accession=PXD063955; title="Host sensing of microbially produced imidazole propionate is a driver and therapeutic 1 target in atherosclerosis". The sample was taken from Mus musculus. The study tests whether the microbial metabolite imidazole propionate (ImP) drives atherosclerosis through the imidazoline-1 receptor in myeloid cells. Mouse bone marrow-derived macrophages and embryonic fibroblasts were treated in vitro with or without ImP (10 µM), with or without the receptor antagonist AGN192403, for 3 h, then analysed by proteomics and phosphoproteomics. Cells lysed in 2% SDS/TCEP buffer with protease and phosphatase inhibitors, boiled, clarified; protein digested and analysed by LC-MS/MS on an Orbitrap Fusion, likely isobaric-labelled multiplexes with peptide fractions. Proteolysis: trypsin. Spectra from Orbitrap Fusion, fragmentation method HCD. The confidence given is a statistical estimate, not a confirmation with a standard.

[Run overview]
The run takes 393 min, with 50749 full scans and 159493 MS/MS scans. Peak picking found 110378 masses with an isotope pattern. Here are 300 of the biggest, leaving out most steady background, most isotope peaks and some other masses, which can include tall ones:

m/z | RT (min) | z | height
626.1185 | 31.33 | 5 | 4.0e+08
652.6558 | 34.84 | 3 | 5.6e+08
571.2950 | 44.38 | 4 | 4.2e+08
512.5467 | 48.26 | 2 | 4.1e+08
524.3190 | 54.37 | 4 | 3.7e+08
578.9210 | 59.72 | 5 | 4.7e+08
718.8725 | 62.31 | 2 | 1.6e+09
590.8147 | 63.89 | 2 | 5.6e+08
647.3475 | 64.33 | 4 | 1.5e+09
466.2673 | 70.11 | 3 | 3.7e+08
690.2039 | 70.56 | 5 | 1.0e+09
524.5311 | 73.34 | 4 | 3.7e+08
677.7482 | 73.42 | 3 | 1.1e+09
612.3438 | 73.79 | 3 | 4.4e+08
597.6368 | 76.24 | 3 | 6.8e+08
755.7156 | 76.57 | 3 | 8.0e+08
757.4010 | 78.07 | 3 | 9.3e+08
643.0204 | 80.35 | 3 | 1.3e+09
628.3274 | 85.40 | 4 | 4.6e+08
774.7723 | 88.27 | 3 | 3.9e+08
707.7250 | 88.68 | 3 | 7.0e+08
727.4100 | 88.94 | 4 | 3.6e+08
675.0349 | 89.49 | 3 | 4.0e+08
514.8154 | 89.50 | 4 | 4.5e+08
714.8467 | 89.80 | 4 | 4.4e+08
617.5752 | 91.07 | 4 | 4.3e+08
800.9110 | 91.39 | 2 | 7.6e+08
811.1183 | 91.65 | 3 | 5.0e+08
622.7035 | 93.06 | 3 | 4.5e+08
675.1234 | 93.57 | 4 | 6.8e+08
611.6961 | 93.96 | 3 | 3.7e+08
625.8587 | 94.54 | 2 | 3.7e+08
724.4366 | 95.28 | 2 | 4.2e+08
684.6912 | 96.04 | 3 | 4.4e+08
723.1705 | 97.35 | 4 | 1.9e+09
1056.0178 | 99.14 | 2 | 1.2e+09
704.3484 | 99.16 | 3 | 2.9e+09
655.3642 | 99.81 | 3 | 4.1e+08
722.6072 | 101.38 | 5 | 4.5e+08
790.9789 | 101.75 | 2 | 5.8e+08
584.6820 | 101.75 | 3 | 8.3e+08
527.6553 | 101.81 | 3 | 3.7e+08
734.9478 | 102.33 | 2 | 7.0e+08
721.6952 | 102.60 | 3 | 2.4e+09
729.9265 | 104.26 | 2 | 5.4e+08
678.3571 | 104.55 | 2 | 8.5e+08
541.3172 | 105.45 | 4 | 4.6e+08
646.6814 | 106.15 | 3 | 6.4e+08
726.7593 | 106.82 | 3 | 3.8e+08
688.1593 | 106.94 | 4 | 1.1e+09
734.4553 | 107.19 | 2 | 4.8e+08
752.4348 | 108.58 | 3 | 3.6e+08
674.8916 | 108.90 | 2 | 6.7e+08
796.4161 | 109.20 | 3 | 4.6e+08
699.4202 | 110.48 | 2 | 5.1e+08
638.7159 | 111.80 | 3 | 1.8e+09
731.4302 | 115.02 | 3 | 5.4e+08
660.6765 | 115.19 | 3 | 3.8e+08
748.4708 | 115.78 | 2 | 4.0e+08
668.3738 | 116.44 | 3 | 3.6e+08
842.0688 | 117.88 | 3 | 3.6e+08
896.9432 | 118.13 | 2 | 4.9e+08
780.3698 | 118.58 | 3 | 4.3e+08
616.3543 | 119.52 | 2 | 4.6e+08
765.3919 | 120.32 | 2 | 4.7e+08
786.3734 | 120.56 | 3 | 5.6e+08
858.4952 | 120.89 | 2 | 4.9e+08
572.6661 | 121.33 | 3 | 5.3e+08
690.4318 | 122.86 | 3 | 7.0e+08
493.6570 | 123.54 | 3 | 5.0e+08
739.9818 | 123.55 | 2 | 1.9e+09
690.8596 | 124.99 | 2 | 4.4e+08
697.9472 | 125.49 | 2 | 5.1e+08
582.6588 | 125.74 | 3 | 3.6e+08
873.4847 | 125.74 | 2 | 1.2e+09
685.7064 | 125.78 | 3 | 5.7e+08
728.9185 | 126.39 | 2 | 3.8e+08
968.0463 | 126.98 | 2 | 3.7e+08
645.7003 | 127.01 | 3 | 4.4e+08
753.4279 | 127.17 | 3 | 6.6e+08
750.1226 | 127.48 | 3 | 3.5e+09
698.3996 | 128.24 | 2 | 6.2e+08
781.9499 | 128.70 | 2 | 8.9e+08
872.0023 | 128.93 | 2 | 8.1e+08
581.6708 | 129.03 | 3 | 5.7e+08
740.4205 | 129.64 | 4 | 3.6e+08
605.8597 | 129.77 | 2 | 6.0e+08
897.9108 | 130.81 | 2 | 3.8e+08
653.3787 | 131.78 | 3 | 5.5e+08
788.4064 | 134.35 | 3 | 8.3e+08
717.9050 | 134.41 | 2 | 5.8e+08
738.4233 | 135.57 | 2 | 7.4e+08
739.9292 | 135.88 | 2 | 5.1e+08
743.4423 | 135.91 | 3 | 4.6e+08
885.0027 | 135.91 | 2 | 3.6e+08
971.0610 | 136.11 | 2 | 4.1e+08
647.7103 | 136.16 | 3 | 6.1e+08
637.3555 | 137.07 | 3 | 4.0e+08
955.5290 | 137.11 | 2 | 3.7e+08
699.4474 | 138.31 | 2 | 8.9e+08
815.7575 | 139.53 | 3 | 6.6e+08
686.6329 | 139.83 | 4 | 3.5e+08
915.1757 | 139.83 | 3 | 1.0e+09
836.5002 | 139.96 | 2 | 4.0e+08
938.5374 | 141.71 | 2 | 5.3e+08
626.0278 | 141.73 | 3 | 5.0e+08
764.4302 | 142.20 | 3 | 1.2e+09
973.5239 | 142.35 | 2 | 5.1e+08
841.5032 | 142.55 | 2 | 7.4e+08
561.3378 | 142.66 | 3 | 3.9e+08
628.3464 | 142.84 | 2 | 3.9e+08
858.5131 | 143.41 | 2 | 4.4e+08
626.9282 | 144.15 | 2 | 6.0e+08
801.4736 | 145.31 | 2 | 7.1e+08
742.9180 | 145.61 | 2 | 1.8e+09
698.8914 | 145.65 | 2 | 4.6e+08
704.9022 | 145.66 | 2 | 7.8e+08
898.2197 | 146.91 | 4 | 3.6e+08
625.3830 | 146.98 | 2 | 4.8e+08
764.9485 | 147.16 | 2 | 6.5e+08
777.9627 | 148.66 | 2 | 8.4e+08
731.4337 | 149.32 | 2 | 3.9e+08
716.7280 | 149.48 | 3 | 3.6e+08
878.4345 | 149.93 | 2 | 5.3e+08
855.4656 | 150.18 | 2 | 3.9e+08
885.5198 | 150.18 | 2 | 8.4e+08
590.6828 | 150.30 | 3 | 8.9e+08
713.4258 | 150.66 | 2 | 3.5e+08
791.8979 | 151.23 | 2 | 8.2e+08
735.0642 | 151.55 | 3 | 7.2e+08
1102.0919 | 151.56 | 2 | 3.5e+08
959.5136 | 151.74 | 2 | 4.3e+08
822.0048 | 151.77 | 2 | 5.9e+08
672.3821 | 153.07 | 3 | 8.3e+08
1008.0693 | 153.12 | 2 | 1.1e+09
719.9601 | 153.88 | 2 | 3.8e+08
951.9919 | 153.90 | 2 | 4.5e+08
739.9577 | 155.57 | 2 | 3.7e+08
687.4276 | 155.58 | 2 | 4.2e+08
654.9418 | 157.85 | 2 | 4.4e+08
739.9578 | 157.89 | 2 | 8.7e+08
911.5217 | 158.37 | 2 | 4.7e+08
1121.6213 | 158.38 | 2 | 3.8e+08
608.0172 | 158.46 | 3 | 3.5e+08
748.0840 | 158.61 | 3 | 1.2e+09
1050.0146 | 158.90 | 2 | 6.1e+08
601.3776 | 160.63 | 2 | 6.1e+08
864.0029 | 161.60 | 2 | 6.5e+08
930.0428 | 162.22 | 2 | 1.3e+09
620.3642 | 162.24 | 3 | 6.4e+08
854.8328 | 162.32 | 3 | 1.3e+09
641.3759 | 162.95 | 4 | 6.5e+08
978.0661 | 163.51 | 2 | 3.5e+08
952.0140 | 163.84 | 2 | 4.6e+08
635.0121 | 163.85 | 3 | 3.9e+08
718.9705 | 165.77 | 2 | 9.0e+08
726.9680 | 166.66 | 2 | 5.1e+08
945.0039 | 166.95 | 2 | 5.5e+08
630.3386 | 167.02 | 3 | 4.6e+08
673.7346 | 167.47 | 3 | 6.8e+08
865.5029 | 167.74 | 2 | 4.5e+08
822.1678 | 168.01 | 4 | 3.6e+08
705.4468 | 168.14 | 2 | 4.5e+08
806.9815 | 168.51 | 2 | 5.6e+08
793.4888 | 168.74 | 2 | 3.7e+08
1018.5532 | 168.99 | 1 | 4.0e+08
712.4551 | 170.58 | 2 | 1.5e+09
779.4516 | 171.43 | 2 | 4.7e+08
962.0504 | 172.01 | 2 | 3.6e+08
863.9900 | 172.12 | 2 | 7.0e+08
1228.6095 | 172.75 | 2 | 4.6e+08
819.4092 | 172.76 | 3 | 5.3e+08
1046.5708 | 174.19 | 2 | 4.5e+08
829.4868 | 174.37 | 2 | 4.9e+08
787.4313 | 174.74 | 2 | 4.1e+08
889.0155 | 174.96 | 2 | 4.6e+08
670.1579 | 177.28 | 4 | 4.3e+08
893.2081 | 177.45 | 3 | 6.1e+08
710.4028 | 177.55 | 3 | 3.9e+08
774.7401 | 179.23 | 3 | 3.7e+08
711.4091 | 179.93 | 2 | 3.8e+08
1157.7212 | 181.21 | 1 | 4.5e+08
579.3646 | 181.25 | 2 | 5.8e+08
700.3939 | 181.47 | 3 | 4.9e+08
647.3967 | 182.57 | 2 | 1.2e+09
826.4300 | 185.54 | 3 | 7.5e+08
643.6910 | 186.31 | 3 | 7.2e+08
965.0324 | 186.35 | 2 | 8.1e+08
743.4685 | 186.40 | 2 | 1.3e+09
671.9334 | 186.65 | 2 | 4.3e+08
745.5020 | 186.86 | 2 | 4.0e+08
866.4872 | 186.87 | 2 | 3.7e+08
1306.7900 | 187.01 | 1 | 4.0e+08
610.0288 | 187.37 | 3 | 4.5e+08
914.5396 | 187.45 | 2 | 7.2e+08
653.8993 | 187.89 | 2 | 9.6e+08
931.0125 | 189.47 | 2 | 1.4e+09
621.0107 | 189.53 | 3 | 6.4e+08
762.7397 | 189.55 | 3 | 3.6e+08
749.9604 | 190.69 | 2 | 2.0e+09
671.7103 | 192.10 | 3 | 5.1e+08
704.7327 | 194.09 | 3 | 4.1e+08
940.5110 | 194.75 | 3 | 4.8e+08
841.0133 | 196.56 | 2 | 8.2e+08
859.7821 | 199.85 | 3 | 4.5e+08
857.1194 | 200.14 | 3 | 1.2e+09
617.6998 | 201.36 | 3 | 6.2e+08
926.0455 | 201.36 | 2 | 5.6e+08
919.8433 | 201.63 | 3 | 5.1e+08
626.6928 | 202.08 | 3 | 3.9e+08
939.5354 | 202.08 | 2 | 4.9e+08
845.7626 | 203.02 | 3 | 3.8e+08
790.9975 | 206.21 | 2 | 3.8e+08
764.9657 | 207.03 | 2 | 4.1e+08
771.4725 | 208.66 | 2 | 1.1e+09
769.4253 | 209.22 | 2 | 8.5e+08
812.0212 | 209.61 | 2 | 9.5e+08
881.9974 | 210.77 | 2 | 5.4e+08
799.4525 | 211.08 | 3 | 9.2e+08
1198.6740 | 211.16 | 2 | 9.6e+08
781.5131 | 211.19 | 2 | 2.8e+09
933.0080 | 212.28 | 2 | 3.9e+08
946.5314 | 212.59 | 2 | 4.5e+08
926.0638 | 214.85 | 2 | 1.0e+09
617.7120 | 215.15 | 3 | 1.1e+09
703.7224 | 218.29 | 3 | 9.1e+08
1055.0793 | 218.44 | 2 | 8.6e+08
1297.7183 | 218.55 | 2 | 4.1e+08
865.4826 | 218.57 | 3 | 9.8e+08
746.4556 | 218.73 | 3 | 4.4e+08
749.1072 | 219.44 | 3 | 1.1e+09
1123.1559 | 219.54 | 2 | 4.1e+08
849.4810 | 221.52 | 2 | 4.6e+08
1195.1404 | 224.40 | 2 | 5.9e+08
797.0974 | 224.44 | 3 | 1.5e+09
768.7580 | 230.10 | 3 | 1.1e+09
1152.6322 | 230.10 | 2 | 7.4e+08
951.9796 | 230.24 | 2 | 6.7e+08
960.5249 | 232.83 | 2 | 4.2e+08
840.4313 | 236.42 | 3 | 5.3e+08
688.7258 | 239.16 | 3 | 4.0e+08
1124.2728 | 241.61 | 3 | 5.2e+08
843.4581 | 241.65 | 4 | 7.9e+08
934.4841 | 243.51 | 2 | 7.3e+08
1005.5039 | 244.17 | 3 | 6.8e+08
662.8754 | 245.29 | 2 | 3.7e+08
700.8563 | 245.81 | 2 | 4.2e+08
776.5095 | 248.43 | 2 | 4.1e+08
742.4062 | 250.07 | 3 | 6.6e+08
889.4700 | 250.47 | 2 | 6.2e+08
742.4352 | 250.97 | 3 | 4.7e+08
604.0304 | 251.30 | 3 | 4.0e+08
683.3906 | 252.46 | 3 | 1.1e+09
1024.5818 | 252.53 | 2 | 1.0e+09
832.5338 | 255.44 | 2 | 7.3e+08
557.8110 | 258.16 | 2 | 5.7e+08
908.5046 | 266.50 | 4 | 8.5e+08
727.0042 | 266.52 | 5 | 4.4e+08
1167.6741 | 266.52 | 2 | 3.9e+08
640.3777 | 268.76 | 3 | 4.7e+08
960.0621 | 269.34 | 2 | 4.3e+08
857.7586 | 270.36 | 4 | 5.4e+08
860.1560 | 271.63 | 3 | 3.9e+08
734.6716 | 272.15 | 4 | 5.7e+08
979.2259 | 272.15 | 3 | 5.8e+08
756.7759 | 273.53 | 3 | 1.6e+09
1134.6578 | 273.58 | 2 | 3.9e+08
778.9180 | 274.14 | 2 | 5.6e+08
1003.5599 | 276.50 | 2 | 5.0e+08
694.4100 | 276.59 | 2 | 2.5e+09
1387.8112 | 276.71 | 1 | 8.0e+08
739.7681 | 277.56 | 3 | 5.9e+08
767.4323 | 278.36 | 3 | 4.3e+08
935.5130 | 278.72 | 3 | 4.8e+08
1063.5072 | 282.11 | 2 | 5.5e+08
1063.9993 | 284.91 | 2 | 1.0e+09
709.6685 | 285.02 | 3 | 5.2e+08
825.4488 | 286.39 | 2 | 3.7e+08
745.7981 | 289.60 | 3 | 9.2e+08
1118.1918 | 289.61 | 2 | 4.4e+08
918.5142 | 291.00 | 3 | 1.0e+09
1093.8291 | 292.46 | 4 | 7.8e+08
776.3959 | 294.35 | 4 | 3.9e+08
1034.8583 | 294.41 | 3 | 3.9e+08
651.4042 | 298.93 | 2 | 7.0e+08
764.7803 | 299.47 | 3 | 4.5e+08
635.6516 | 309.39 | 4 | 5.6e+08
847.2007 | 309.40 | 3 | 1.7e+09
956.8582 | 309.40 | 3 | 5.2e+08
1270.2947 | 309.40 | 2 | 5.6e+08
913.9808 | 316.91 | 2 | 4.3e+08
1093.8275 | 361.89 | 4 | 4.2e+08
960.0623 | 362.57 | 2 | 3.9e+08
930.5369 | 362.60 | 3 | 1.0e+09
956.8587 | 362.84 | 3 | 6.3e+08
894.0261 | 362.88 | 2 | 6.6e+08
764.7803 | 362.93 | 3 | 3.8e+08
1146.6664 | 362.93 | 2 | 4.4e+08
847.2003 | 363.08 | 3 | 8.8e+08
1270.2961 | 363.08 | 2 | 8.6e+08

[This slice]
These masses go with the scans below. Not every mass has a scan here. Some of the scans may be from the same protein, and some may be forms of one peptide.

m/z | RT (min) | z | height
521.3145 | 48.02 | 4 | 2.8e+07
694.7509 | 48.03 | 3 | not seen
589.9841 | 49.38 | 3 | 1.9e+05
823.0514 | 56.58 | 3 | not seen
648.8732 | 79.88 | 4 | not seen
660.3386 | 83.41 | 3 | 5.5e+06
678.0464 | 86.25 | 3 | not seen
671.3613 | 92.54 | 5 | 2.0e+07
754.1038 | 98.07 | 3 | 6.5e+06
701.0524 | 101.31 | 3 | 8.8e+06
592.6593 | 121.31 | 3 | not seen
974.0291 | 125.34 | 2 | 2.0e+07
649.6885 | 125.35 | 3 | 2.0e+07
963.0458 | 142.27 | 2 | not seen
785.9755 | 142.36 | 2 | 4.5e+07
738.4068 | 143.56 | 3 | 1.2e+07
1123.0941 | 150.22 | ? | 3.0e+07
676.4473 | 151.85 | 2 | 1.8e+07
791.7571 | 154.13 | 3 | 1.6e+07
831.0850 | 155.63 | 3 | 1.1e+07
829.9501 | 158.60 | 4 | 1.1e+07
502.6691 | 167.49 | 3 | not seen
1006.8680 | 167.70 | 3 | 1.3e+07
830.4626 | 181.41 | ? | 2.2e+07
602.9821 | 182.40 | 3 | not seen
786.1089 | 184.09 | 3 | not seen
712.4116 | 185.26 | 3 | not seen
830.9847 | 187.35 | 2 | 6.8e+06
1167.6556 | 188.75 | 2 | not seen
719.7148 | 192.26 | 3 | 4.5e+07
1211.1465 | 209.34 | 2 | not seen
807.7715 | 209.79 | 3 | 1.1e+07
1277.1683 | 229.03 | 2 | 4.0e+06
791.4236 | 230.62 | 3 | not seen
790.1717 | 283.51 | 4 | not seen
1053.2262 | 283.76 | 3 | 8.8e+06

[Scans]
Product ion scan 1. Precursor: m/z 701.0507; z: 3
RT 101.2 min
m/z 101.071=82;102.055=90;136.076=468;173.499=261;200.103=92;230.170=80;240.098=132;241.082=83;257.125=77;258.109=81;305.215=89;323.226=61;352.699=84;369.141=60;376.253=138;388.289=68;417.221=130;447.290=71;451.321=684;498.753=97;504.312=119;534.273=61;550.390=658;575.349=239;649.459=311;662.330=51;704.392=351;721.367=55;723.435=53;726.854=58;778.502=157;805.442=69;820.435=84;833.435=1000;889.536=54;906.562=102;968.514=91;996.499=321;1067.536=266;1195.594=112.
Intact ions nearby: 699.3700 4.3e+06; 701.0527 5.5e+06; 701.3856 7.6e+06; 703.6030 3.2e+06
Fragment annotation: 451.321 y1 +K(tmtpro); 550.390 y2 +V; 649.459 y3 +V; 778.502 y4 +E; 906.562 y5 +Q; 376.253 b1 +(tmtpro)-A; 447.290 b2 +A; 504.312 b3 +G; 575.349 b4 +A; 704.392 b5 +E; 833.435 b6 +E; 996.499 b7 +Y; 1067.536 b8 +A; 1195.594 b9 +Q; 889.536 y5-17; 805.442 a6; 200.103 int AQ; 240.098 int QE-18; 257.125 int QQ; 258.109 int QE; 101.071 imm. Q; 102.055 imm. E; 136.076 imm. Y; 305.215 tag ion
Sequence: (tmtpro)-AAGAEEYAQQEVVK(tmtpro)
Probability: 0.99
Protein: 2',3'-cyclic-nucleotide 3'-phosphodiesterase (Cnp, P16330)

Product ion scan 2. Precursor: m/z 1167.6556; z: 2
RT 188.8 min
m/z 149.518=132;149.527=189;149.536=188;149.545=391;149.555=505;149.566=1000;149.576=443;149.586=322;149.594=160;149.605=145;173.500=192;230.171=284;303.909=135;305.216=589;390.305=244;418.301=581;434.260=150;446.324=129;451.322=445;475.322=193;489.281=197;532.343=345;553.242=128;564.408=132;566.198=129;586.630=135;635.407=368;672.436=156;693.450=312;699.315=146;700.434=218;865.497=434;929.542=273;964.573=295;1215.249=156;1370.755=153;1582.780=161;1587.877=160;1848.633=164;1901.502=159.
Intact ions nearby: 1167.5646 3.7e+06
Fragment annotation: 451.322 y1 +K(tmtpro); 564.408 y2 +L; 693.450 y3 +E; 865.497 y5 +GD; 964.573 y6 +V; 418.301 b1 +(tmtpro)-I; 475.322 b2 +G; 532.343 b3 +G; 700.434 b5 +PA; 929.542 b7 +TQ; 1370.755 b12; 390.305 a1; 672.436 a5; 305.216 tag ion
Sequence: (tmtpro)-IGGPATQGPGMVVGDELK(tmtpro)
Probability: 0.99
Protein: Protein transport protein Sec23A (Sec23a, Q01405)

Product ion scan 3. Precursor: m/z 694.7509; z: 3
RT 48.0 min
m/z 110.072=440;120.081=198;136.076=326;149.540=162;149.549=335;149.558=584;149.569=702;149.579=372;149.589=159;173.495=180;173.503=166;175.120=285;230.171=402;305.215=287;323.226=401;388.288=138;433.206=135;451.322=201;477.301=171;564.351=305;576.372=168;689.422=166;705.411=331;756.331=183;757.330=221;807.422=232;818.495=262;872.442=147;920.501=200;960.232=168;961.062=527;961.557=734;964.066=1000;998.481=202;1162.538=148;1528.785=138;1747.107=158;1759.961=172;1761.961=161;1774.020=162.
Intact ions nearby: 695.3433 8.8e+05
Fragment annotation: 451.322 y1 +K(tmtpro); 564.351 y4^2 +EDK(tmtpro); 689.422 y6^2 +LH; 477.301 b2 +(tmtpro)-AT; 576.372 b3 +V; 705.411 b4 +E; 818.495 b5 +L; 110.072 imm. H; 305.215 tag ion
Sequence: (tmtpro)-ATVELHEDK(tmtpro)K(tmtpro)
Probability: 0.99
Protein: [Pyruvate dehydrogenase (acetyl-transferring)] kinase isozyme 3, mitochondrial (Pdk3, Q922H2)
Probable co-eluting peptide: (tmtpro)-EQSGTIYLQHADEER, charge 3, m/z 694.01; its peaks: 175.120 y1; 433.206 y3; 756.331 y6; 807.422 b5; 920.501 b6

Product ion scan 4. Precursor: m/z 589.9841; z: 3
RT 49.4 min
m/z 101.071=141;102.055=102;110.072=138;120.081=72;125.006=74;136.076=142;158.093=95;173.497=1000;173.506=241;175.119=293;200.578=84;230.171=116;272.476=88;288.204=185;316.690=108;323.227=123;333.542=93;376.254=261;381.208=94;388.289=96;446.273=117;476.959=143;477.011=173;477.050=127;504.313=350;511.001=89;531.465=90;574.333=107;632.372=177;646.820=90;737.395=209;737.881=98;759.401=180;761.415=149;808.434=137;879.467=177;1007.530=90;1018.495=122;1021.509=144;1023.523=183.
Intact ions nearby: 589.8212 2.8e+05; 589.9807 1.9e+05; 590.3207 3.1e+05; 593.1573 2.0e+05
Fragment annotation: 175.119 y1 +R; 288.204 y2 +L; 446.273 y4 +AS; 574.333 y5 +Q; 737.395 y6 +Y; 808.434 y7 +A; 879.467 y8 +A; 1007.530 y9 +Q; 376.254 b1 +(tmtpro)-A; 504.313 b2 +Q; 632.372 b3 +Q; 761.415 b4 +E; 158.093 y1-17; 101.071 imm. Q; 102.055 imm. E; 136.076 imm. Y
Sequence: (tmtpro)-AQQEQAAYQASLR
Probability: 0.99
Protein: Transforming acidic coiled-coil-containing protein 2 (Tacc2, Q9JJG0)

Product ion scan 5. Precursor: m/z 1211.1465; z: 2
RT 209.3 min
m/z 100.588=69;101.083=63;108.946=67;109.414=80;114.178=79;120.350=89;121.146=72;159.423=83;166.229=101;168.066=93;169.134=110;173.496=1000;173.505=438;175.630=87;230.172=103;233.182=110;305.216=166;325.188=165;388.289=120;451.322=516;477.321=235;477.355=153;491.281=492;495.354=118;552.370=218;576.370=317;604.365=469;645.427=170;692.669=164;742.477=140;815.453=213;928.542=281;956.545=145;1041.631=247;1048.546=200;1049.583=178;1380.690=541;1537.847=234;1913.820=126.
Fragment annotation: 451.322 y1 +K(tmtpro); 552.370 y2 +T; 1380.690 y10; 491.281 b2 +(tmtpro)-GE; 604.365 b3 +I; 928.542 b6 +PNL; 1041.631 b7 +L; 576.370 a3; 325.188 int IPN; 305.216 tag ion
Sequence: (tmtpro)-GEIPNLLPEGSVDEDTK(tmtpro)
Probability: 0.90
Protein: Plasminogen activator inhibitor 2, macrophage (Serpinb2, P12388)

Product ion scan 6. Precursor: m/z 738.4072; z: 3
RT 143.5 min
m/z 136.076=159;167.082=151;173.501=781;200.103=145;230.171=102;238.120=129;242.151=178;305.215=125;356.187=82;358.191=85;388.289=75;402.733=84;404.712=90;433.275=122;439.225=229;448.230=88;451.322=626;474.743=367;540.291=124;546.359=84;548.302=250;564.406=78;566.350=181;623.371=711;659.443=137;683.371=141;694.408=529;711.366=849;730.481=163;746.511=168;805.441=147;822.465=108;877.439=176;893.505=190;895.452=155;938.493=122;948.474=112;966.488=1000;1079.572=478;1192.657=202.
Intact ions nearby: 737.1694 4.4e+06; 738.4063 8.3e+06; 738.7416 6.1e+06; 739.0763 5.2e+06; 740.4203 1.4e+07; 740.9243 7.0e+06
Fragment annotation: 451.322 y1 +K(tmtpro); 566.350 y2 +D; 623.371 y3 +G; 694.408 y4 +A; 822.465 y5 +Q; 893.505 y6 +A; 548.302 b2 +(tmtpro)-EN; 711.366 b3 +Y; 895.452 b5 +PS; 966.488 b6 +A; 1079.572 b7 +I; 1192.657 b8 +L; 805.441 y5-17; 402.733 y5-18^2; 877.439 b5-18; 948.474 b6-18; 683.371 a3; 938.493 a6; 200.103 int QA; 242.151 int LQ; 136.076 imm. Y; 305.215 tag ion
Sequence: (tmtpro)-ENYPSAILQAQAGDK(tmtpro)
Probability: 0.99
Protein: Plasminogen activator inhibitor 2, macrophage (Serpinb2, P12388)

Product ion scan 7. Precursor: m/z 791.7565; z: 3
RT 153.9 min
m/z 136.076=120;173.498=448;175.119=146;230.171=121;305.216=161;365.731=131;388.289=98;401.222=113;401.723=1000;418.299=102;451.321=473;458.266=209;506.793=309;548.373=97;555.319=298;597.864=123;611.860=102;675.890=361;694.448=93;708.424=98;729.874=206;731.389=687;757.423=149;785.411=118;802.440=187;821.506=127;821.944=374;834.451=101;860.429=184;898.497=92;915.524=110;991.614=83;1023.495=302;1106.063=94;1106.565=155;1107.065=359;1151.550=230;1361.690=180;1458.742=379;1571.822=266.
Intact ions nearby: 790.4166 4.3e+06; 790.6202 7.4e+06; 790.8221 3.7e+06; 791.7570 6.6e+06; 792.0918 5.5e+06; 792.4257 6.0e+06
Fragment annotation: 175.119 y1 +R; 731.389 y6; 860.429 y7 +E; 1023.495 y8 +Y; 1151.550 y9 +Q; 1361.690 y11 +PI; 1458.742 y12 +P; 729.874 y12^2; 1571.822 y13 +L; 802.440 b4; 401.723 b4^2; 915.524 b5 +L; 458.266 b5^2; 506.793 b6^2 +P; 555.319 b7^2 +P; 611.860 b8^2 +I; 675.890 b9^2 +Q; 757.423 b10^2 +Y; 821.944 b11^2 +E; 785.411 b4-17; 898.497 b5-17; 136.076 imm. Y; 305.216 tag ion
Sequence: (tmtpro)-ERPDLPPIQYEPVLC(cam)SR
Probability: 0.98
Protein: Protein transport protein Sec23A (Sec23a, Q01405)

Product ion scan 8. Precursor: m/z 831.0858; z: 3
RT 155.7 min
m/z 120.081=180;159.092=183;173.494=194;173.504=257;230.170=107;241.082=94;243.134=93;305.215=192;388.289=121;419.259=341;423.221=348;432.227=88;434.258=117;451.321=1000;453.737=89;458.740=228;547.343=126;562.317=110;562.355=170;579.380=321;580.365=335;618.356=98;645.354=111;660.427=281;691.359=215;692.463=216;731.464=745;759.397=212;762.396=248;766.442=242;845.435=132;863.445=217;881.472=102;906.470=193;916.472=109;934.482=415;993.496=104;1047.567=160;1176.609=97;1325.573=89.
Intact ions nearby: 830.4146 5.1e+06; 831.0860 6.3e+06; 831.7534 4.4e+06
Fragment annotation: 451.321 y1 +K(tmtpro); 579.380 y2 +Q; 692.463 y3 +I; 419.259 b1 +(tmtpro)-N; 645.354 b3 +PE; 759.397 b4 +N; 906.470 b5 +F; 993.496 b6 +S; 1325.573 b9 +GC(cam)D; 562.355 y2-17; 120.081 imm. F; 305.215 tag ion
Sequence: (tmtpro)-NPENFSGC(cam)DFAQQIQK(tmtpro)
Probability: 0.99
Protein: Plasminogen activator inhibitor 2, macrophage (Serpinb2, P12388)
Probable co-eluting peptide: (tmtpro)-QEEATALEEDSTDWEK(tmtpro), charge 3, m/z 830.41; its peaks: 562.317 b2; 580.365 y2; 691.359 b3; 762.396 b4; 766.442 y3; 863.445 b5; 881.472 y4; 934.482 b6; 1047.567 b7; 1176.609 b8

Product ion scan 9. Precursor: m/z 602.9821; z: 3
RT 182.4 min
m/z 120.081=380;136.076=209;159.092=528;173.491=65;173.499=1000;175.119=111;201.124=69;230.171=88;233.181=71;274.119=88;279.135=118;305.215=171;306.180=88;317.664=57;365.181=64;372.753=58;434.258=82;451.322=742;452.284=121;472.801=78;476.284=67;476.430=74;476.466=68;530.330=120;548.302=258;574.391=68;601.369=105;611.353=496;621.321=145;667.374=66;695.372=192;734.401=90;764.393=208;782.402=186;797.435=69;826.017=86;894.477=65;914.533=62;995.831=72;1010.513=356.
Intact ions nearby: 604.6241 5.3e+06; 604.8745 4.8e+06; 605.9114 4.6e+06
Fragment annotation: 451.322 y1 +K(tmtpro); 611.353 y2 +C(cam); 306.180 y2^2; 797.435 y3 +W; 434.258 b1 +(tmtpro)-E; 548.302 b2 +N; 695.372 b3 +F; 782.402 b4 +S; 1010.513 b6 +LD; 621.321 y7-18^2; 764.393 b4-18; 667.374 a3; 201.124 int SL; 120.081 imm. F; 159.092 imm. W; 305.215 tag ion
Sequence: (tmtpro)-ENFSLDWC(cam)K(tmtpro)
Probability: 0.99
Protein: Thymidylate kinase (Dtymk, P97930)

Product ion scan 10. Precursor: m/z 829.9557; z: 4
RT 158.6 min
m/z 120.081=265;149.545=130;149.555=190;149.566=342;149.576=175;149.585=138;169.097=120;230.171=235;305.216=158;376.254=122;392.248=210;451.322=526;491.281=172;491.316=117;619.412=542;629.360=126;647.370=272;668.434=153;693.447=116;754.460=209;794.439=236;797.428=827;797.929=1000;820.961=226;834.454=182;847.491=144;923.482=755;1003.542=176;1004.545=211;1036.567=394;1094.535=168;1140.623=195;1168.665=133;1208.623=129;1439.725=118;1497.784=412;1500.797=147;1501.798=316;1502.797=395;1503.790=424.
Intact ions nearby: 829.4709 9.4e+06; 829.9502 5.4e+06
Fragment annotation: 451.322 y1 +K(tmtpro); 619.412 y3 +PA; 668.434 y7^2; 754.460 y9^2 +GD; 847.491 y11^2 +AD; 1140.623 y17^2; 392.248 b1 +(tmtpro)-S; 647.370 b4 +PAS; 794.439 b5 +F; 923.482 b6 +E; 1036.567 b7 +I; 1004.545 y14-17^2; 629.360 b4-18; 120.081 imm. F; 305.216 tag ion
Sequence: (tmtpro)-SPASFEIPASTTEADGDGLNK(tmtpro)PAK(tmtpro) via the M+1 peak
Probability: 0.90
Protein: Transforming acidic coiled-coil-containing protein 2 (Tacc2, Q9JJG0)

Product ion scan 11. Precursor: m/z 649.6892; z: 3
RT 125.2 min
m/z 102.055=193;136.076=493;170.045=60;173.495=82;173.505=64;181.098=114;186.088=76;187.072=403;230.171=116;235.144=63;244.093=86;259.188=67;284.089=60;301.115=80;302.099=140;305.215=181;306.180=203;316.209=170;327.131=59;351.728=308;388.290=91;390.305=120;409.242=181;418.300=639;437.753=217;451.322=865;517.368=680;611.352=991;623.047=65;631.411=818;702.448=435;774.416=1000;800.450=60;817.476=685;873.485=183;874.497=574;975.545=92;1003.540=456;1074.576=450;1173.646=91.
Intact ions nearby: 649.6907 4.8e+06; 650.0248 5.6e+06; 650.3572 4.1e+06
Fragment annotation: 451.322 y1 +K(tmtpro); 611.352 y2 +C(cam); 306.180 y2^2; 774.416 y3 +Y; 873.485 y4 +V; 418.300 b1 +(tmtpro)-L; 517.368 b2 +V; 631.411 b3 +N; 702.448 b4 +A; 817.476 b5 +D; 874.497 b6 +G; 1003.540 b7 +E; 1074.576 b8 +A; 1173.646 b9 +V; 800.450 b5-17; 390.305 a1; 975.545 a7; 186.088 int NA; 187.072 int AD; 244.093 int ADG; 284.089 int DGE-18; 301.115 int NAD; 302.099 int DGE; 102.055 imm. E; 136.076 imm. Y; 305.215 tag ion
Sequence: (tmtpro)-LVNADGEAVYC(cam)K(tmtpro)
Probability: 0.99
Protein: Catalase (Cat, P24270)

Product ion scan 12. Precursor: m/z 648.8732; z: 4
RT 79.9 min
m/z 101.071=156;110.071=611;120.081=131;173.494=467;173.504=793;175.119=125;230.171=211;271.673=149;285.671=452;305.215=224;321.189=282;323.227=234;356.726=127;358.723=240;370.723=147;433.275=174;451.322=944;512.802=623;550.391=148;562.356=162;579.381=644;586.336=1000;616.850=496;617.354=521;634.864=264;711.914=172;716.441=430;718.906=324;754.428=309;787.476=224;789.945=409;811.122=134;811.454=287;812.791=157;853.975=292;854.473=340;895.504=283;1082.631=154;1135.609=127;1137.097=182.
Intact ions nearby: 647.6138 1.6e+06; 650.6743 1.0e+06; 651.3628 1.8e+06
Fragment annotation: 451.322 y1 +K(tmtpro); 579.381 y2 +Q; 716.441 y3 +H; 358.723 y3^2; 787.476 y4 +A; 512.802 b4^2; 586.336 b5^2 +F; 634.864 b6^2 +P; 718.906 b8^2 +PA; 754.428 b9^2 +A; 789.945 b10^2 +A; 853.975 b11^2 +Q; 562.356 y2-17; 101.071 imm. Q; 110.071 imm. H; 120.081 imm. F; 305.215 tag ion; 854.473 b11^2 M+1
Sequence: (tmtpro)-GDK(tmtpro)DFPPAAAQVAHQK(tmtpro)
Probability: 0.99
Protein: Death-associated protein 1 (Dap, Q91XC8)

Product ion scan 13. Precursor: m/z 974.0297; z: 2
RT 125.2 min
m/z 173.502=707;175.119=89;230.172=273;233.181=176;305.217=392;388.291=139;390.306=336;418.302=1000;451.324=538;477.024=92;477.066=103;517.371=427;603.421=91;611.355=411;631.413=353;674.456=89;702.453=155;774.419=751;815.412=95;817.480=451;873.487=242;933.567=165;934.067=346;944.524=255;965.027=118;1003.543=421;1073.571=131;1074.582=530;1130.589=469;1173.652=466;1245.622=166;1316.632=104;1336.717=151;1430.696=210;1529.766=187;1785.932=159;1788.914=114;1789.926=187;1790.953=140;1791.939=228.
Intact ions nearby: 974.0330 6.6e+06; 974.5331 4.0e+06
The same neutral mass as scan 11, in a different charge state and at about the same time. The peaks in common include scan 11's b5, b7, b8, b9, y1, y2, y3 and y4.
Fragment annotation: 451.324 y1 +K(tmtpro); 611.355 y2 +C(cam); 774.419 y3 +Y; 873.487 y4 +V; 944.524 y5 +A; 1073.571 y6 +E; 1130.589 y7 +G; 1245.622 y8 +D; 1430.696 y10 +NA; 1529.766 y11 +V; 418.302 b1 +(tmtpro)-L; 517.371 b2 +V; 631.413 b3 +N; 702.453 b4 +A; 817.480 b5 +D; 1003.543 b7 +GE; 1074.582 b8 +A; 1173.652 b9 +V; 1336.717 b10 +Y; 390.306 a1; 603.421 a3; 674.456 a4; 965.027 precursor-18^2; 305.217 tag ion
Sequence: (tmtpro)-LVNADGEAVYC(cam)K(tmtpro)
Probability: 0.99
Protein: Catalase (Cat, P24270)

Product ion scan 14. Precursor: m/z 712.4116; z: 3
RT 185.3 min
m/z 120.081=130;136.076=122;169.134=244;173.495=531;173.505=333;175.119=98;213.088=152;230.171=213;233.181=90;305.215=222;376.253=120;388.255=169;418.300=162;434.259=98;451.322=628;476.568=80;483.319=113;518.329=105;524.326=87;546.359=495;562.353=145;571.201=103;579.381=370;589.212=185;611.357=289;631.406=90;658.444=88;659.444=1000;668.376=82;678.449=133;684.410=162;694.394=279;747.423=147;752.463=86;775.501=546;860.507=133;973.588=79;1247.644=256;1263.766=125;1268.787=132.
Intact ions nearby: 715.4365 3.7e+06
Fragment annotation: 451.322 y1 +K(tmtpro); 579.381 y2 +Q; 678.449 y3 +V; 775.501 y4 +P; 388.255 y4^2; 418.300 b1 +(tmtpro)-L; 546.359 b3 +GA; 659.444 b4 +L; 1247.644 b10; 562.353 y2-17; 213.088 int PD; 589.212 int PDSSSD; 305.215 tag ion
Sequence: (tmtpro)-LGALPDSSSDLPVQK(tmtpro)
Probability: 0.99
Protein: Ribosomal RNA processing protein 1 homolog B (Rrp1b, Q91YK2)

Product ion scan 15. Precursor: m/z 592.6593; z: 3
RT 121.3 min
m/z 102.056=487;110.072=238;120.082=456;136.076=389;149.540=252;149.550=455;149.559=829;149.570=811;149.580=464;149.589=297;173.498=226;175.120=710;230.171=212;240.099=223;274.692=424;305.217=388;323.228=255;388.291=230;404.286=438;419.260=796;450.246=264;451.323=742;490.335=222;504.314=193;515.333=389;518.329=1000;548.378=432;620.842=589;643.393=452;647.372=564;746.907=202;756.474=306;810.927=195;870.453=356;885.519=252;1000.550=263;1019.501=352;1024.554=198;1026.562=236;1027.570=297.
Fragment annotation: 175.120 y1 +R; 515.333 y4 +QVI; 643.393 y5 +Q; 756.474 y6 +L; 885.519 y7 +E; 1000.550 y8 +D; 419.260 b1 +(tmtpro)-N; 518.329 b2 +V; 647.372 b3 +E; 1019.501 b6 +QDE; 490.335 a2; 102.056 imm. E; 305.217 tag ion
Sequence: (tmtpro)-NVEQDELQQVIR via the M+1 peak
Probability: 0.99
Protein: Protein ITPRID2 (Itprid2, Q922B9)

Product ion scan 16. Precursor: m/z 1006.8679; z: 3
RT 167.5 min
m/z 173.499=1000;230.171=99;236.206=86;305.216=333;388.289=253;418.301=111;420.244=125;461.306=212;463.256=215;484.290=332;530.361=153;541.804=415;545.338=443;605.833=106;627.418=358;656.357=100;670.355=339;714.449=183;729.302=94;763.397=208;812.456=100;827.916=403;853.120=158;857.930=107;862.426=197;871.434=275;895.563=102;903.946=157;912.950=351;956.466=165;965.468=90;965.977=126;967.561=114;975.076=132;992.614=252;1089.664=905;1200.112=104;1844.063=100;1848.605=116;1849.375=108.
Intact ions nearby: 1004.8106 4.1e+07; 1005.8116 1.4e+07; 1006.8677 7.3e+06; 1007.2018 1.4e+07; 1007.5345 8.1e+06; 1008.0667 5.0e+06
Fragment annotation: 463.256 y4; 895.563 y5 +K(tmtpro); 992.614 y6 +P; 1089.664 y7 +P; 545.338 y7^2; 420.244 b1 +(tmtpro)-D; 484.290 b3^2 +K(tmtpro)D; 541.804 b4^2 +D; 605.833 b5^2 +Q; 670.355 b6^2 +E; 763.397 b7^2 +W; 827.916 b8^2 +E; 871.434 b9^2 +S; 965.468 b11^2 +TS; 862.426 b9-18^2; 912.950 b10-18^2; 956.466 b11-18^2; 530.361 int PK(tmtpro); 627.418 int PPK(tmtpro); 714.449 int SPPK(tmtpro); 305.216 tag ion; 965.977 b11^2 M+1
Sequence: (tmtpro)-DK(tmtpro)DDQEWESTSPPK(tmtpro)PTVF
Probability: 0.99
Protein: Death-associated protein 1 (Dap, Q91XC8)

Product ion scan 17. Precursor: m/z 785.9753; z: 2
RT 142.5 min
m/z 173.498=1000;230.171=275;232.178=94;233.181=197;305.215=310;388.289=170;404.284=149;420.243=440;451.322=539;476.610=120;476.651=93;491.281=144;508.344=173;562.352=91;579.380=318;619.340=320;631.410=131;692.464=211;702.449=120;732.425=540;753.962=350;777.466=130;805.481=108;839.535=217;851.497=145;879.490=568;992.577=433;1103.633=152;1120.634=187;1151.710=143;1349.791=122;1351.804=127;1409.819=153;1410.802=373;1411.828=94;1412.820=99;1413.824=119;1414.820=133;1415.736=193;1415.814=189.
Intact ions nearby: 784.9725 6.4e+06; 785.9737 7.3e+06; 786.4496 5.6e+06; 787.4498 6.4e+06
Fragment annotation: 451.322 y1 +K(tmtpro); 579.380 y2 +Q; 692.464 y3 +I; 839.535 y4 +F; 1151.710 y7 +AQL; 420.243 b1 +(tmtpro)-D; 491.281 b2 +A; 619.340 b3 +Q; 732.425 b4 +L; 879.490 b5 +F; 992.577 b6 +I; 1120.634 b7 +Q; 562.352 y2-17; 851.497 a5; 777.466 precursor-17^2; 305.215 tag ion
Sequence: (tmtpro)-DAQLFIQK(tmtpro)
Probability: 0.99
Protein: Catalase (Cat, P24270)

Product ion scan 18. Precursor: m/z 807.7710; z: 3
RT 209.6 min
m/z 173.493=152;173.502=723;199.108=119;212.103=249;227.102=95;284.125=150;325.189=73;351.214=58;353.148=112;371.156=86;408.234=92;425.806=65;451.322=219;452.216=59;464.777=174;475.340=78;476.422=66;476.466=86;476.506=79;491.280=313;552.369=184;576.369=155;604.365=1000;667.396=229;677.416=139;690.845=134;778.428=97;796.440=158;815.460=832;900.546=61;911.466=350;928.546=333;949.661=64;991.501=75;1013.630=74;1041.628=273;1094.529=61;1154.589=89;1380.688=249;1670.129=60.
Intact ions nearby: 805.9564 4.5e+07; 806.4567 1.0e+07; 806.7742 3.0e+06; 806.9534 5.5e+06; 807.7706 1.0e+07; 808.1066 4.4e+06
The same neutral mass as scan 5, in a different charge state and at about the same time. Recurring here: scan 5's b2, b3, b6, b7, y1, y2 and y10.
Fragment annotation: 451.322 y1 +K(tmtpro); 552.369 y2 +T; 667.396 y3 +D; 796.440 y4 +E; 911.466 y5 +D; 1154.589 y8 +GSV; 1380.688 y10 +PE; 690.845 y10^2; 491.280 b2 +(tmtpro)-GE; 604.365 b3 +I; 815.460 b5 +PN; 928.546 b6 +L; 1041.628 b7 +L; 778.428 y4-18; 576.369 a3; 900.546 a6; 1013.630 a7; 199.108 int PE-28; 212.103 int PN; 227.102 int PE; 284.125 int PEG; 325.189 int IPN; 371.156 int PEGS
Sequence: (tmtpro)-GEIPNLLPEGSVDEDTK(tmtpro)
Probability: 0.99
Protein: Plasminogen activator inhibitor 2, macrophage (Serpinb2, P12388)

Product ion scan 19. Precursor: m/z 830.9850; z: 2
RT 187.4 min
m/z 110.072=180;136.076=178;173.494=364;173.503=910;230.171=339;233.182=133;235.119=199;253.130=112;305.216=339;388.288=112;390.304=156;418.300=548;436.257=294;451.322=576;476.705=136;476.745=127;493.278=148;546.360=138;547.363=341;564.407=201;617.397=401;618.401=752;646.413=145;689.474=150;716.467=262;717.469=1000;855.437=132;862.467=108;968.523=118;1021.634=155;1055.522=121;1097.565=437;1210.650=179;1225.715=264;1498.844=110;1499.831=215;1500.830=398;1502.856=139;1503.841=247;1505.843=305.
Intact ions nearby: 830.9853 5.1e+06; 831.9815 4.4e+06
Fragment annotation: 451.322 y1 +K(tmtpro); 564.407 y2 +I; 1021.634 y7; 1225.715 y9 +GF; 436.257 b1 +(tmtpro)-M; 493.278 b2 +G; 855.437 b6; 968.523 b7 +L; 1097.565 b8 +E; 1210.650 b9 +I; 305.216 tag ion
Sequence: (tmtpro)-MGFGGTLEIK(tmtpro)
Probability: 0.99
Protein: Protein transport protein Sec23A (Sec23a, Q01405)

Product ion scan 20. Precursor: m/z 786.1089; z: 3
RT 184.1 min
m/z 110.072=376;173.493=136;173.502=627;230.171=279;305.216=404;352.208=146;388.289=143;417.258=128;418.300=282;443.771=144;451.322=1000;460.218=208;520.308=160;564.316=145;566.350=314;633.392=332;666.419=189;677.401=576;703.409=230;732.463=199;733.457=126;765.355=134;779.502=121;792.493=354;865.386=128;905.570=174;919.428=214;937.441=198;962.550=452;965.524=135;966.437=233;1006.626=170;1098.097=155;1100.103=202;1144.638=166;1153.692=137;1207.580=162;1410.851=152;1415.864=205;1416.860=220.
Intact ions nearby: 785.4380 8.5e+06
Fragment annotation: 451.322 y1 +K(tmtpro); 566.350 y2 +D; 962.550 y6; 564.316 b2 +(tmtpro)-C(cam)V; 677.401 b3 +L; 1144.638 b7; 110.072 imm. H; 305.216 tag ion
Sequence: (tmtpro)-C(cam)VLPQLELHPGLEDK(tmtpro)
Probability: 0.90
Protein: E3 ubiquitin-protein ligase TRIM56 (Trim56, Q80VI1)

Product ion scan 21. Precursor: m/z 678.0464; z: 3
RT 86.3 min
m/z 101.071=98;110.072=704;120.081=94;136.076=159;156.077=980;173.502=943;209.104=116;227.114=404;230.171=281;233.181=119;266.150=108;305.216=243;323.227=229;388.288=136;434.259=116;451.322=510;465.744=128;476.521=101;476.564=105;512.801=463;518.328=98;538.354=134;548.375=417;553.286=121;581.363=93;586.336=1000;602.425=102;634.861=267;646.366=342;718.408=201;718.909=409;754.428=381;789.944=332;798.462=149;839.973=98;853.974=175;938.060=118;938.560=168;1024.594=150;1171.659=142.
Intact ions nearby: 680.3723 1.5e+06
Compared with scan 12, this peptide measures about 560.35 Da lighter. Recurring here: that scan's b4^2, b5^2, b6^2, b8^2, b9^2, b10^2 and b11^2.
Fragment annotation: 156.077 y1 +H; 227.114 y2 +A; 1024.594 b4; 512.801 b4^2; 1171.659 b5 +F; 586.336 b5^2; 634.861 b6^2 +P; 718.909 b8^2 +PA; 754.428 b9^2 +A; 789.944 b10^2 +A; 853.974 b11^2 +Q; 209.104 y2-18; 266.150 int PPA; 101.071 imm. Q; 110.072 imm. H; 120.081 imm. F; 305.216 tag ion
Sequence: (tmtpro)-GDK(tmtpro)DFPPAAAQVAH
Probability: 0.90
Protein: Death-associated protein 1 (Dap, Q91XC8)

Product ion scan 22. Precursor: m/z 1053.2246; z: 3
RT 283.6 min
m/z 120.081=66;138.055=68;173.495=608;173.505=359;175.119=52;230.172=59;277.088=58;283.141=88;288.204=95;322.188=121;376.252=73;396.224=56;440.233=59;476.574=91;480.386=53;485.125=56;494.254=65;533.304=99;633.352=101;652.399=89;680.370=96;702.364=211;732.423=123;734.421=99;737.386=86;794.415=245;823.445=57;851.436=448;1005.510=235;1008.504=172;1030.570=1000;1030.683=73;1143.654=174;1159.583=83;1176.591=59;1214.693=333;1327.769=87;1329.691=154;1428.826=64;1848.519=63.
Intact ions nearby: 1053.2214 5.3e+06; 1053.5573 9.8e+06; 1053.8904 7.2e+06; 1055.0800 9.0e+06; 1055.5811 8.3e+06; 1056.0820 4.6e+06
Fragment annotation: 175.119 y1 +R; 322.188 y2 +F; 734.421 y6; 1030.570 y9 +PAQ; 1143.654 y10 +L; 1214.693 y11 +A; 1327.769 y12 +I; 1428.826 y13 +T; 533.304 b4; 680.370 b5 +F; 737.386 b6 +G; 794.415 b7 +G; 851.436 b8 +G; 1005.510 b10 +PG; 1159.583 b12 +PG; 1329.691 b14 +GL; 823.445 a8; 120.081 imm. F
Sequence: (tmtpro)-GGGGFGGGPGPGGLQSGQTIALPAQGLIEFR
Probability: 0.99
Protein: Transcriptional regulator protein Pur-beta (Purb, O35295)

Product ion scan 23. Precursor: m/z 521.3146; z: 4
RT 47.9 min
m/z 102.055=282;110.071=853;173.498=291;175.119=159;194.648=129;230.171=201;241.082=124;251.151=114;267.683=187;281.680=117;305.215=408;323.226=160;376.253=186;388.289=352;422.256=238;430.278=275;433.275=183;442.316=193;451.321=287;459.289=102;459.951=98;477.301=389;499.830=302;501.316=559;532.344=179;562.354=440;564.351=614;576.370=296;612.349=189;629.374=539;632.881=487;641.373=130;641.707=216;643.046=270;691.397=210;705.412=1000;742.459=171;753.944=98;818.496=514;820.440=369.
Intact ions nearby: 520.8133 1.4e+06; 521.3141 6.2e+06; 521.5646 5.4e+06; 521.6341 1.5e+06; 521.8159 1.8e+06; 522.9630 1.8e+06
The same neutral mass as scan 3, at another charge and at about the same time. The peaks in common include that scan's b2, b3, b4, b5, y1 and y4^2.
Fragment annotation: 451.321 y1 +K(tmtpro); 442.316 y2^2 +K(tmtpro); 499.830 y3^2 +D; 564.351 y4^2 +E; 632.881 y5^2 +H; 422.256 y5^3; 459.951 y6^3 +L; 753.944 y7^2 +E; 376.253 b1 +(tmtpro)-A; 477.301 b2 +T; 576.370 b3 +V; 705.412 b4 +E; 818.496 b5 +L; 459.289 b2-18; 251.151 int LH; 102.055 imm. E; 110.071 imm. H; 305.215 tag ion
Sequence: (tmtpro)-ATVELHEDK(tmtpro)K(tmtpro)
Probability: 0.99
Protein: [Pyruvate dehydrogenase (acetyl-transferring)] kinase isozyme 3, mitochondrial (Pdk3, Q922H2)

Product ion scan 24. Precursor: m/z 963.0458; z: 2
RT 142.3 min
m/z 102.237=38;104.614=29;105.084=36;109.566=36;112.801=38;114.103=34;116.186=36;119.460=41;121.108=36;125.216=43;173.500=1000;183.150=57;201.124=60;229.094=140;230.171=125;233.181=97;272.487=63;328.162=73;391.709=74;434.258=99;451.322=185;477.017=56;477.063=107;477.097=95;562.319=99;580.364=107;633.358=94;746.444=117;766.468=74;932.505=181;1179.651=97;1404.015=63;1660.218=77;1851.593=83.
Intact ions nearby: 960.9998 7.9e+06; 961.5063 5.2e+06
Fragment annotation: 451.322 y1 +K(tmtpro); 580.364 y2 +E; 766.468 y4 +SV; 1179.651 y8; 434.258 b1 +(tmtpro)-E; 562.319 b2 +Q; 633.358 b3 +A; 746.444 b4 +L; 932.505 b6 +AD
Sequence: (tmtpro)-EQALADLNSVEK(tmtpro)
Probability: 0.99
Protein: Transforming acidic coiled-coil-containing protein 2 (Tacc2, Q9JJG0)

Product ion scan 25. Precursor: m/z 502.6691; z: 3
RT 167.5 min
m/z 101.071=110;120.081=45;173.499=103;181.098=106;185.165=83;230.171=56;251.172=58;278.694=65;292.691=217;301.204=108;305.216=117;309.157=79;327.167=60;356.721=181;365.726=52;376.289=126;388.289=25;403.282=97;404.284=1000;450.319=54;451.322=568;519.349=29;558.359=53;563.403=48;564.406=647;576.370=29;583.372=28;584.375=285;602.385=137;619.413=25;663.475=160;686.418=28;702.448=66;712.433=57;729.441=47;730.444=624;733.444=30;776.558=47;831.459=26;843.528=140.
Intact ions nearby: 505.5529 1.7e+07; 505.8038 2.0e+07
Fragment annotation: 451.322 y1 +K(tmtpro); 564.406 y2 +L; 663.475 y3 +V; 776.558 y4 +L; 730.444 b5; 843.528 b6 +L; 712.433 b5-18; 702.448 a5; 305.216 tag ion
Sequence: (tmtpro)-GSLAPLVLK(tmtpro)
Probability: 0.95
Protein: Serine/threonine-protein kinase Nek3 (Nek3, Q99K72)

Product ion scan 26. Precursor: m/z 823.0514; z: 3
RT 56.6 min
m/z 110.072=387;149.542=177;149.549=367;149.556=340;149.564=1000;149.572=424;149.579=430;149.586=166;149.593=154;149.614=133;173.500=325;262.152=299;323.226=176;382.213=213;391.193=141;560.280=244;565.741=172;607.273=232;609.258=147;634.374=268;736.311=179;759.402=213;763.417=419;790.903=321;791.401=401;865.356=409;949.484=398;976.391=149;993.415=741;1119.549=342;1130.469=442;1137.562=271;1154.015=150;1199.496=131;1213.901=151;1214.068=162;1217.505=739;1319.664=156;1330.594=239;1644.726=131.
Fragment annotation: 262.152 y2 +SR; 391.193 y3 +E; 607.273 y5 +SE; 736.311 y6 +E; 865.356 y7 +E; 993.415 y8 +Q; 1130.469 y9 +H; 565.741 y9^2; 1217.505 y10 +S; 609.258 y10^2; 1330.594 y11 +I; 634.374 b3 +(tmtpro)-LSE; 763.417 b4 +E; 949.484 b6 +AD; 1137.562 b8 +ST; 976.391 y8-17; 1199.496 y10-18; 1119.549 b8-18; 1319.664 b10-18; 110.072 imm. H
Sequence: (tmtpro)-LSEEADSTISHQEESEESR
Probability: 0.99
Protein: Protein ITPRID2 (Itprid2, Q922B9)

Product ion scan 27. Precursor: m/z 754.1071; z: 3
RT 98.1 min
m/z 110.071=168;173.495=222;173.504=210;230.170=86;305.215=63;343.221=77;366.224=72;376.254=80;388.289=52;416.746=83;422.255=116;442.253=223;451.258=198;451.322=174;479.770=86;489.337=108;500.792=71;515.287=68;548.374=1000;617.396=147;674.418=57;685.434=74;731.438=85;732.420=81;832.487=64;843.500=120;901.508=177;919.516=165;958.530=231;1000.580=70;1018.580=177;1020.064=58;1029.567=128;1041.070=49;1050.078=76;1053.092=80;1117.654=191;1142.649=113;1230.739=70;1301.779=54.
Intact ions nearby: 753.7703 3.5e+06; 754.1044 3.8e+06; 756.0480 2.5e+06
Fragment annotation: 451.322 y1 +K(tmtpro); 548.374 y2 +P; 685.434 y3 +H; 343.221 y3^2; 731.438 b11^2; 110.071 imm. H; 305.215 tag ion
Sequence: (tmtpro)-LLANGHPILNNNHPK(tmtpro)
Probability: 0.25
Next best: (tmtpro)-VESRLVELSDLIESIPR via the M+1 peak - 0.20

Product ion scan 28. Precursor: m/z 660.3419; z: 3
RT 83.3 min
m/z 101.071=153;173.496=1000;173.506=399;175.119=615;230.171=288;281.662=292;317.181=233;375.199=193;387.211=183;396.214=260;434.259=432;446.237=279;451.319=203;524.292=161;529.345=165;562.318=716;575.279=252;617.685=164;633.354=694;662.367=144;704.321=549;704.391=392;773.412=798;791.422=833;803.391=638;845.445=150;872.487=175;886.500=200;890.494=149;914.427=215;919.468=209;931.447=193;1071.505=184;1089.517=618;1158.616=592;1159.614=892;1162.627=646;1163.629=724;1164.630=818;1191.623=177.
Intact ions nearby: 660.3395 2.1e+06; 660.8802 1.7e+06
Fragment annotation: 175.119 y1 +R; 375.199 y3 +AE; 446.237 y4 +A; 575.279 y5 +E; 704.321 y6 +E; 803.391 y7 +V; 931.447 y8 +Q; 1089.517 y10 +GT; 434.259 b1 +(tmtpro)-E; 562.318 b2 +Q; 633.354 b3 +A; 704.391 b4 +A; 791.422 b5 +S; 890.494 b6 +V; 914.427 y8-17; 1071.505 y10-18; 773.412 b5-18; 872.487 b6-18; 1158.616 b9-18; 101.071 imm. Q
Sequence: (tmtpro)-EQAASVGTQVEEAAER
Probability: 0.90
Protein: E3 ubiquitin-protein ligase TRIM56 (Trim56, Q80VI1)

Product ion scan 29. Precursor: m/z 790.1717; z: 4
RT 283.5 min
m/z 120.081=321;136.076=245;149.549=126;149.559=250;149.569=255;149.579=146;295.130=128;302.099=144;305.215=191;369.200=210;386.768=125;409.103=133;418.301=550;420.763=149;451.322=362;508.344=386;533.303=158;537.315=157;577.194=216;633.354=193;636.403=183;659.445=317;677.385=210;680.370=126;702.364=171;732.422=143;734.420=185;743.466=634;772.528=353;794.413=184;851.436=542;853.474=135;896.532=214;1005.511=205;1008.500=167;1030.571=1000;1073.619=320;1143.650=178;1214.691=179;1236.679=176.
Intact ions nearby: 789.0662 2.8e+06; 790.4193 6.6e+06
Same neutral mass as scan 22, in a different charge state and at about the same time. Shared peaks include scan 22's b5, b7, b8, b10, y6, y9, y10 and y11.
Fragment annotation: 734.420 y6; 1030.571 y9 +PAQ; 1143.650 y10 +L; 1214.691 y11 +A; 533.303 b4; 680.370 b5 +F; 794.413 b7 +GG; 851.436 b8 +G; 1005.511 b10 +PG; 120.081 imm. F; 305.215 tag ion
Sequence: (tmtpro)-GGGGFGGGPGPGGLQSGQTIALPAQGLIEFR
Probability: 0.90
Protein: Transcriptional regulator protein Pur-beta (Purb, O35295)

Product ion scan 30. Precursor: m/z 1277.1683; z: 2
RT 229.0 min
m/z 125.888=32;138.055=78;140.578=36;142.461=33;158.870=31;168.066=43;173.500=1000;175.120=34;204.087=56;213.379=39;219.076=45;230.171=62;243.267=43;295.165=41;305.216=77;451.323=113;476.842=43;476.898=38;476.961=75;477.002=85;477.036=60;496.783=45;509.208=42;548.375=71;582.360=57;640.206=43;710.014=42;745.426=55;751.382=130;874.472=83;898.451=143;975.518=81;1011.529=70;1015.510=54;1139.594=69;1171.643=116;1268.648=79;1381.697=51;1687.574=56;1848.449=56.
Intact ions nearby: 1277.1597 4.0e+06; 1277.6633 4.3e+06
Fragment annotation: none made
Sequence: unassigned

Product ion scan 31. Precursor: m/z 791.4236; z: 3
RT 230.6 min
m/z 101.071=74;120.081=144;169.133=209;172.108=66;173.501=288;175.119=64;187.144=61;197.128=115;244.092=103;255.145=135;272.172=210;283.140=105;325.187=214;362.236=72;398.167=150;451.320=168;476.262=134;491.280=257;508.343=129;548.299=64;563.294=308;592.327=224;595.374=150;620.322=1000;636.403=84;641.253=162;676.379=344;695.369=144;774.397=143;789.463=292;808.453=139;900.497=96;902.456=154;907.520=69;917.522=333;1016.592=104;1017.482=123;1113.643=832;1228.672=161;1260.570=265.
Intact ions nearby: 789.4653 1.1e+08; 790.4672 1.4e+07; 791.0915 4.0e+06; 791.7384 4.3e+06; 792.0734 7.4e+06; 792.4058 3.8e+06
Fragment annotation: 451.320 y1 +K(tmtpro); 362.236 b1 +(tmtpro)-G; 491.280 b2 +E; 695.369 b4 +FG; 808.453 b5 +L; 620.322 b8-17^2; 101.071 imm. Q; 120.081 imm. F
Sequence: (tmtpro)-GEFGLERYETGTFQK(tmtpro) via the M+2 peak
Probability: 0.65
Next best: (tmtpro)-GEFGLERYETGTFQ(deam)K(tmtpro) via the M+1 peak - 0.05
Protein: Thymidylate kinase (Dtymk, P97930), if the peptide is right

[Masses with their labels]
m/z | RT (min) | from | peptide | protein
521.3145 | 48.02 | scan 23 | (tmtpro)-ATVELHEDK(tmtpro)K(tmtpro) | Pdk3
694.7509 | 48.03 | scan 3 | (tmtpro)-ATVELHEDK(tmtpro)K(tmtpro) | Pdk3
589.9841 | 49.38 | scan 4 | (tmtpro)-AQQEQAAYQASLR | Tacc2
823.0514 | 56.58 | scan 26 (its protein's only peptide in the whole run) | (tmtpro)-LSEEADSTISHQEESEESR | Itprid2 (rests on one peptide)
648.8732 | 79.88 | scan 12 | (tmtpro)-GDK(tmtpro)DFPPAAAQVAHQK(tmtpro) | Dap
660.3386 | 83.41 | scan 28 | (tmtpro)-EQAASVGTQVEEAAER | Trim56
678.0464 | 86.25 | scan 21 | (tmtpro)-GDK(tmtpro)DFPPAAAQVAH | Dap
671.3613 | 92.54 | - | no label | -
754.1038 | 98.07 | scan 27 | (tmtpro)-LLANGHPILNNNHPK(tmtpro) (only a guess) | -
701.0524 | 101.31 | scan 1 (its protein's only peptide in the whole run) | (tmtpro)-AAGAEEYAQQEVVK(tmtpro) | Cnp (rests on one peptide)
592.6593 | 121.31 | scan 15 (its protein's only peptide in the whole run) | (tmtpro)-NVEQDELQQVIR via the M+1 peak | Itprid2 (rests on one peptide)
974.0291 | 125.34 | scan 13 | (tmtpro)-LVNADGEAVYC(cam)K(tmtpro) | Cat
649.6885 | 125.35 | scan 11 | (tmtpro)-LVNADGEAVYC(cam)K(tmtpro) | Cat
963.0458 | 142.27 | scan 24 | (tmtpro)-EQALADLNSVEK(tmtpro) | Tacc2
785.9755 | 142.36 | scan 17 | (tmtpro)-DAQLFIQK(tmtpro) | Cat
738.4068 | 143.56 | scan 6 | (tmtpro)-ENYPSAILQAQAGDK(tmtpro) | Serpinb2
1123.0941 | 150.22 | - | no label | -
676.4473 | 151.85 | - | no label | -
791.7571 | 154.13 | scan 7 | (tmtpro)-ERPDLPPIQYEPVLC(cam)SR | Sec23a
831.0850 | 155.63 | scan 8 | (tmtpro)-NPENFSGC(cam)DFAQQIQK(tmtpro) | Serpinb2
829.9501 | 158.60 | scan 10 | (tmtpro)-SPASFEIPASTTEADGDGLNK(tmtpro)PAK(tmtpro) via the M+1 peak | Tacc2
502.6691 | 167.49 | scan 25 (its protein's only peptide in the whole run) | (tmtpro)-GSLAPLVLK(tmtpro) | Nek3 (rests on one peptide)
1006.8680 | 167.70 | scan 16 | (tmtpro)-DK(tmtpro)DDQEWESTSPPK(tmtpro)PTVF | Dap
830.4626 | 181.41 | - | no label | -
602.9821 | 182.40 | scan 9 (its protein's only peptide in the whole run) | (tmtpro)-ENFSLDWC(cam)K(tmtpro) | Dtymk (rests on one peptide)
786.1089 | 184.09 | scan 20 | (tmtpro)-C(cam)VLPQLELHPGLEDK(tmtpro) | Trim56
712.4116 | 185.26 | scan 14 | (tmtpro)-LGALPDSSSDLPVQK(tmtpro) | Rrp1b
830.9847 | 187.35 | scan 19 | (tmtpro)-MGFGGTLEIK(tmtpro) | Sec23a
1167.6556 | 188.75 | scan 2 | (tmtpro)-IGGPATQGPGMVVGDELK(tmtpro) | Sec23a
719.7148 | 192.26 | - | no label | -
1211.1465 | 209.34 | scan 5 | (tmtpro)-GEIPNLLPEGSVDEDTK(tmtpro) | Serpinb2
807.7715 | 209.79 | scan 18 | (tmtpro)-GEIPNLLPEGSVDEDTK(tmtpro) | Serpinb2
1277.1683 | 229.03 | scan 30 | no label | -
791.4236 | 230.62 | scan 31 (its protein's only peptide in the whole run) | (tmtpro)-GEFGLERYETGTFQK(tmtpro) via the M+2 peak (uncertain) | Dtymk, if the peptide is right (rests on one peptide)
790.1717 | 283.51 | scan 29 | (tmtpro)-GGGGFGGGPGPGGLQSGQTIALPAQGLIEFR | Purb
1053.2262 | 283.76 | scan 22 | (tmtpro)-GGGGFGGGPGPGGLQSGQTIALPAQGLIEFR | Purb

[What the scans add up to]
- Scans 2, 7 and 19: 3 peptides of Protein transport protein Sec23A (Sec23a, Q01405). These scans cover residues 47-63, 290-307 and 400-409 of its 765 residues.
- Scans 4, 10 and 24: 3 peptides of Transforming acidic coiled-coil-containing protein 2 (Tacc2, Q9JJG0). These scans cover residues 587-610, 1020-1031 and 1100-1112 of its 1149 residues.
- Scans 5, 6, 8 and 18: 3 peptides of Plasminogen activator inhibitor 2, macrophage (Serpinb2, P12388). These scans cover residues 72-102 and 179-195 of its 415 residues.
- Scans 11, 13 and 17: 2 peptides of Catalase (Cat, P24270). These scans cover residues 222-233 and 469-476 of its 527 residues.
- Scans 12, 16 and 21: 3 peptides of Death-associated protein 1 (Dap, Q91XC8). These scans cover residues 41-58 and 66-81 of its 102 residues.
- Scans 15 and 26: 2 peptides of Protein ITPRID2 (Itprid2, Q922B9). These scans cover residues 378-396 and 1206-1217 of its 1252 residues.
- Scans 20 and 28: 2 peptides of E3 ubiquitin-protein ligase TRIM56 (Trim56, Q80VI1). These scans cover residues 246-261 and 347-361 of its 734 residues.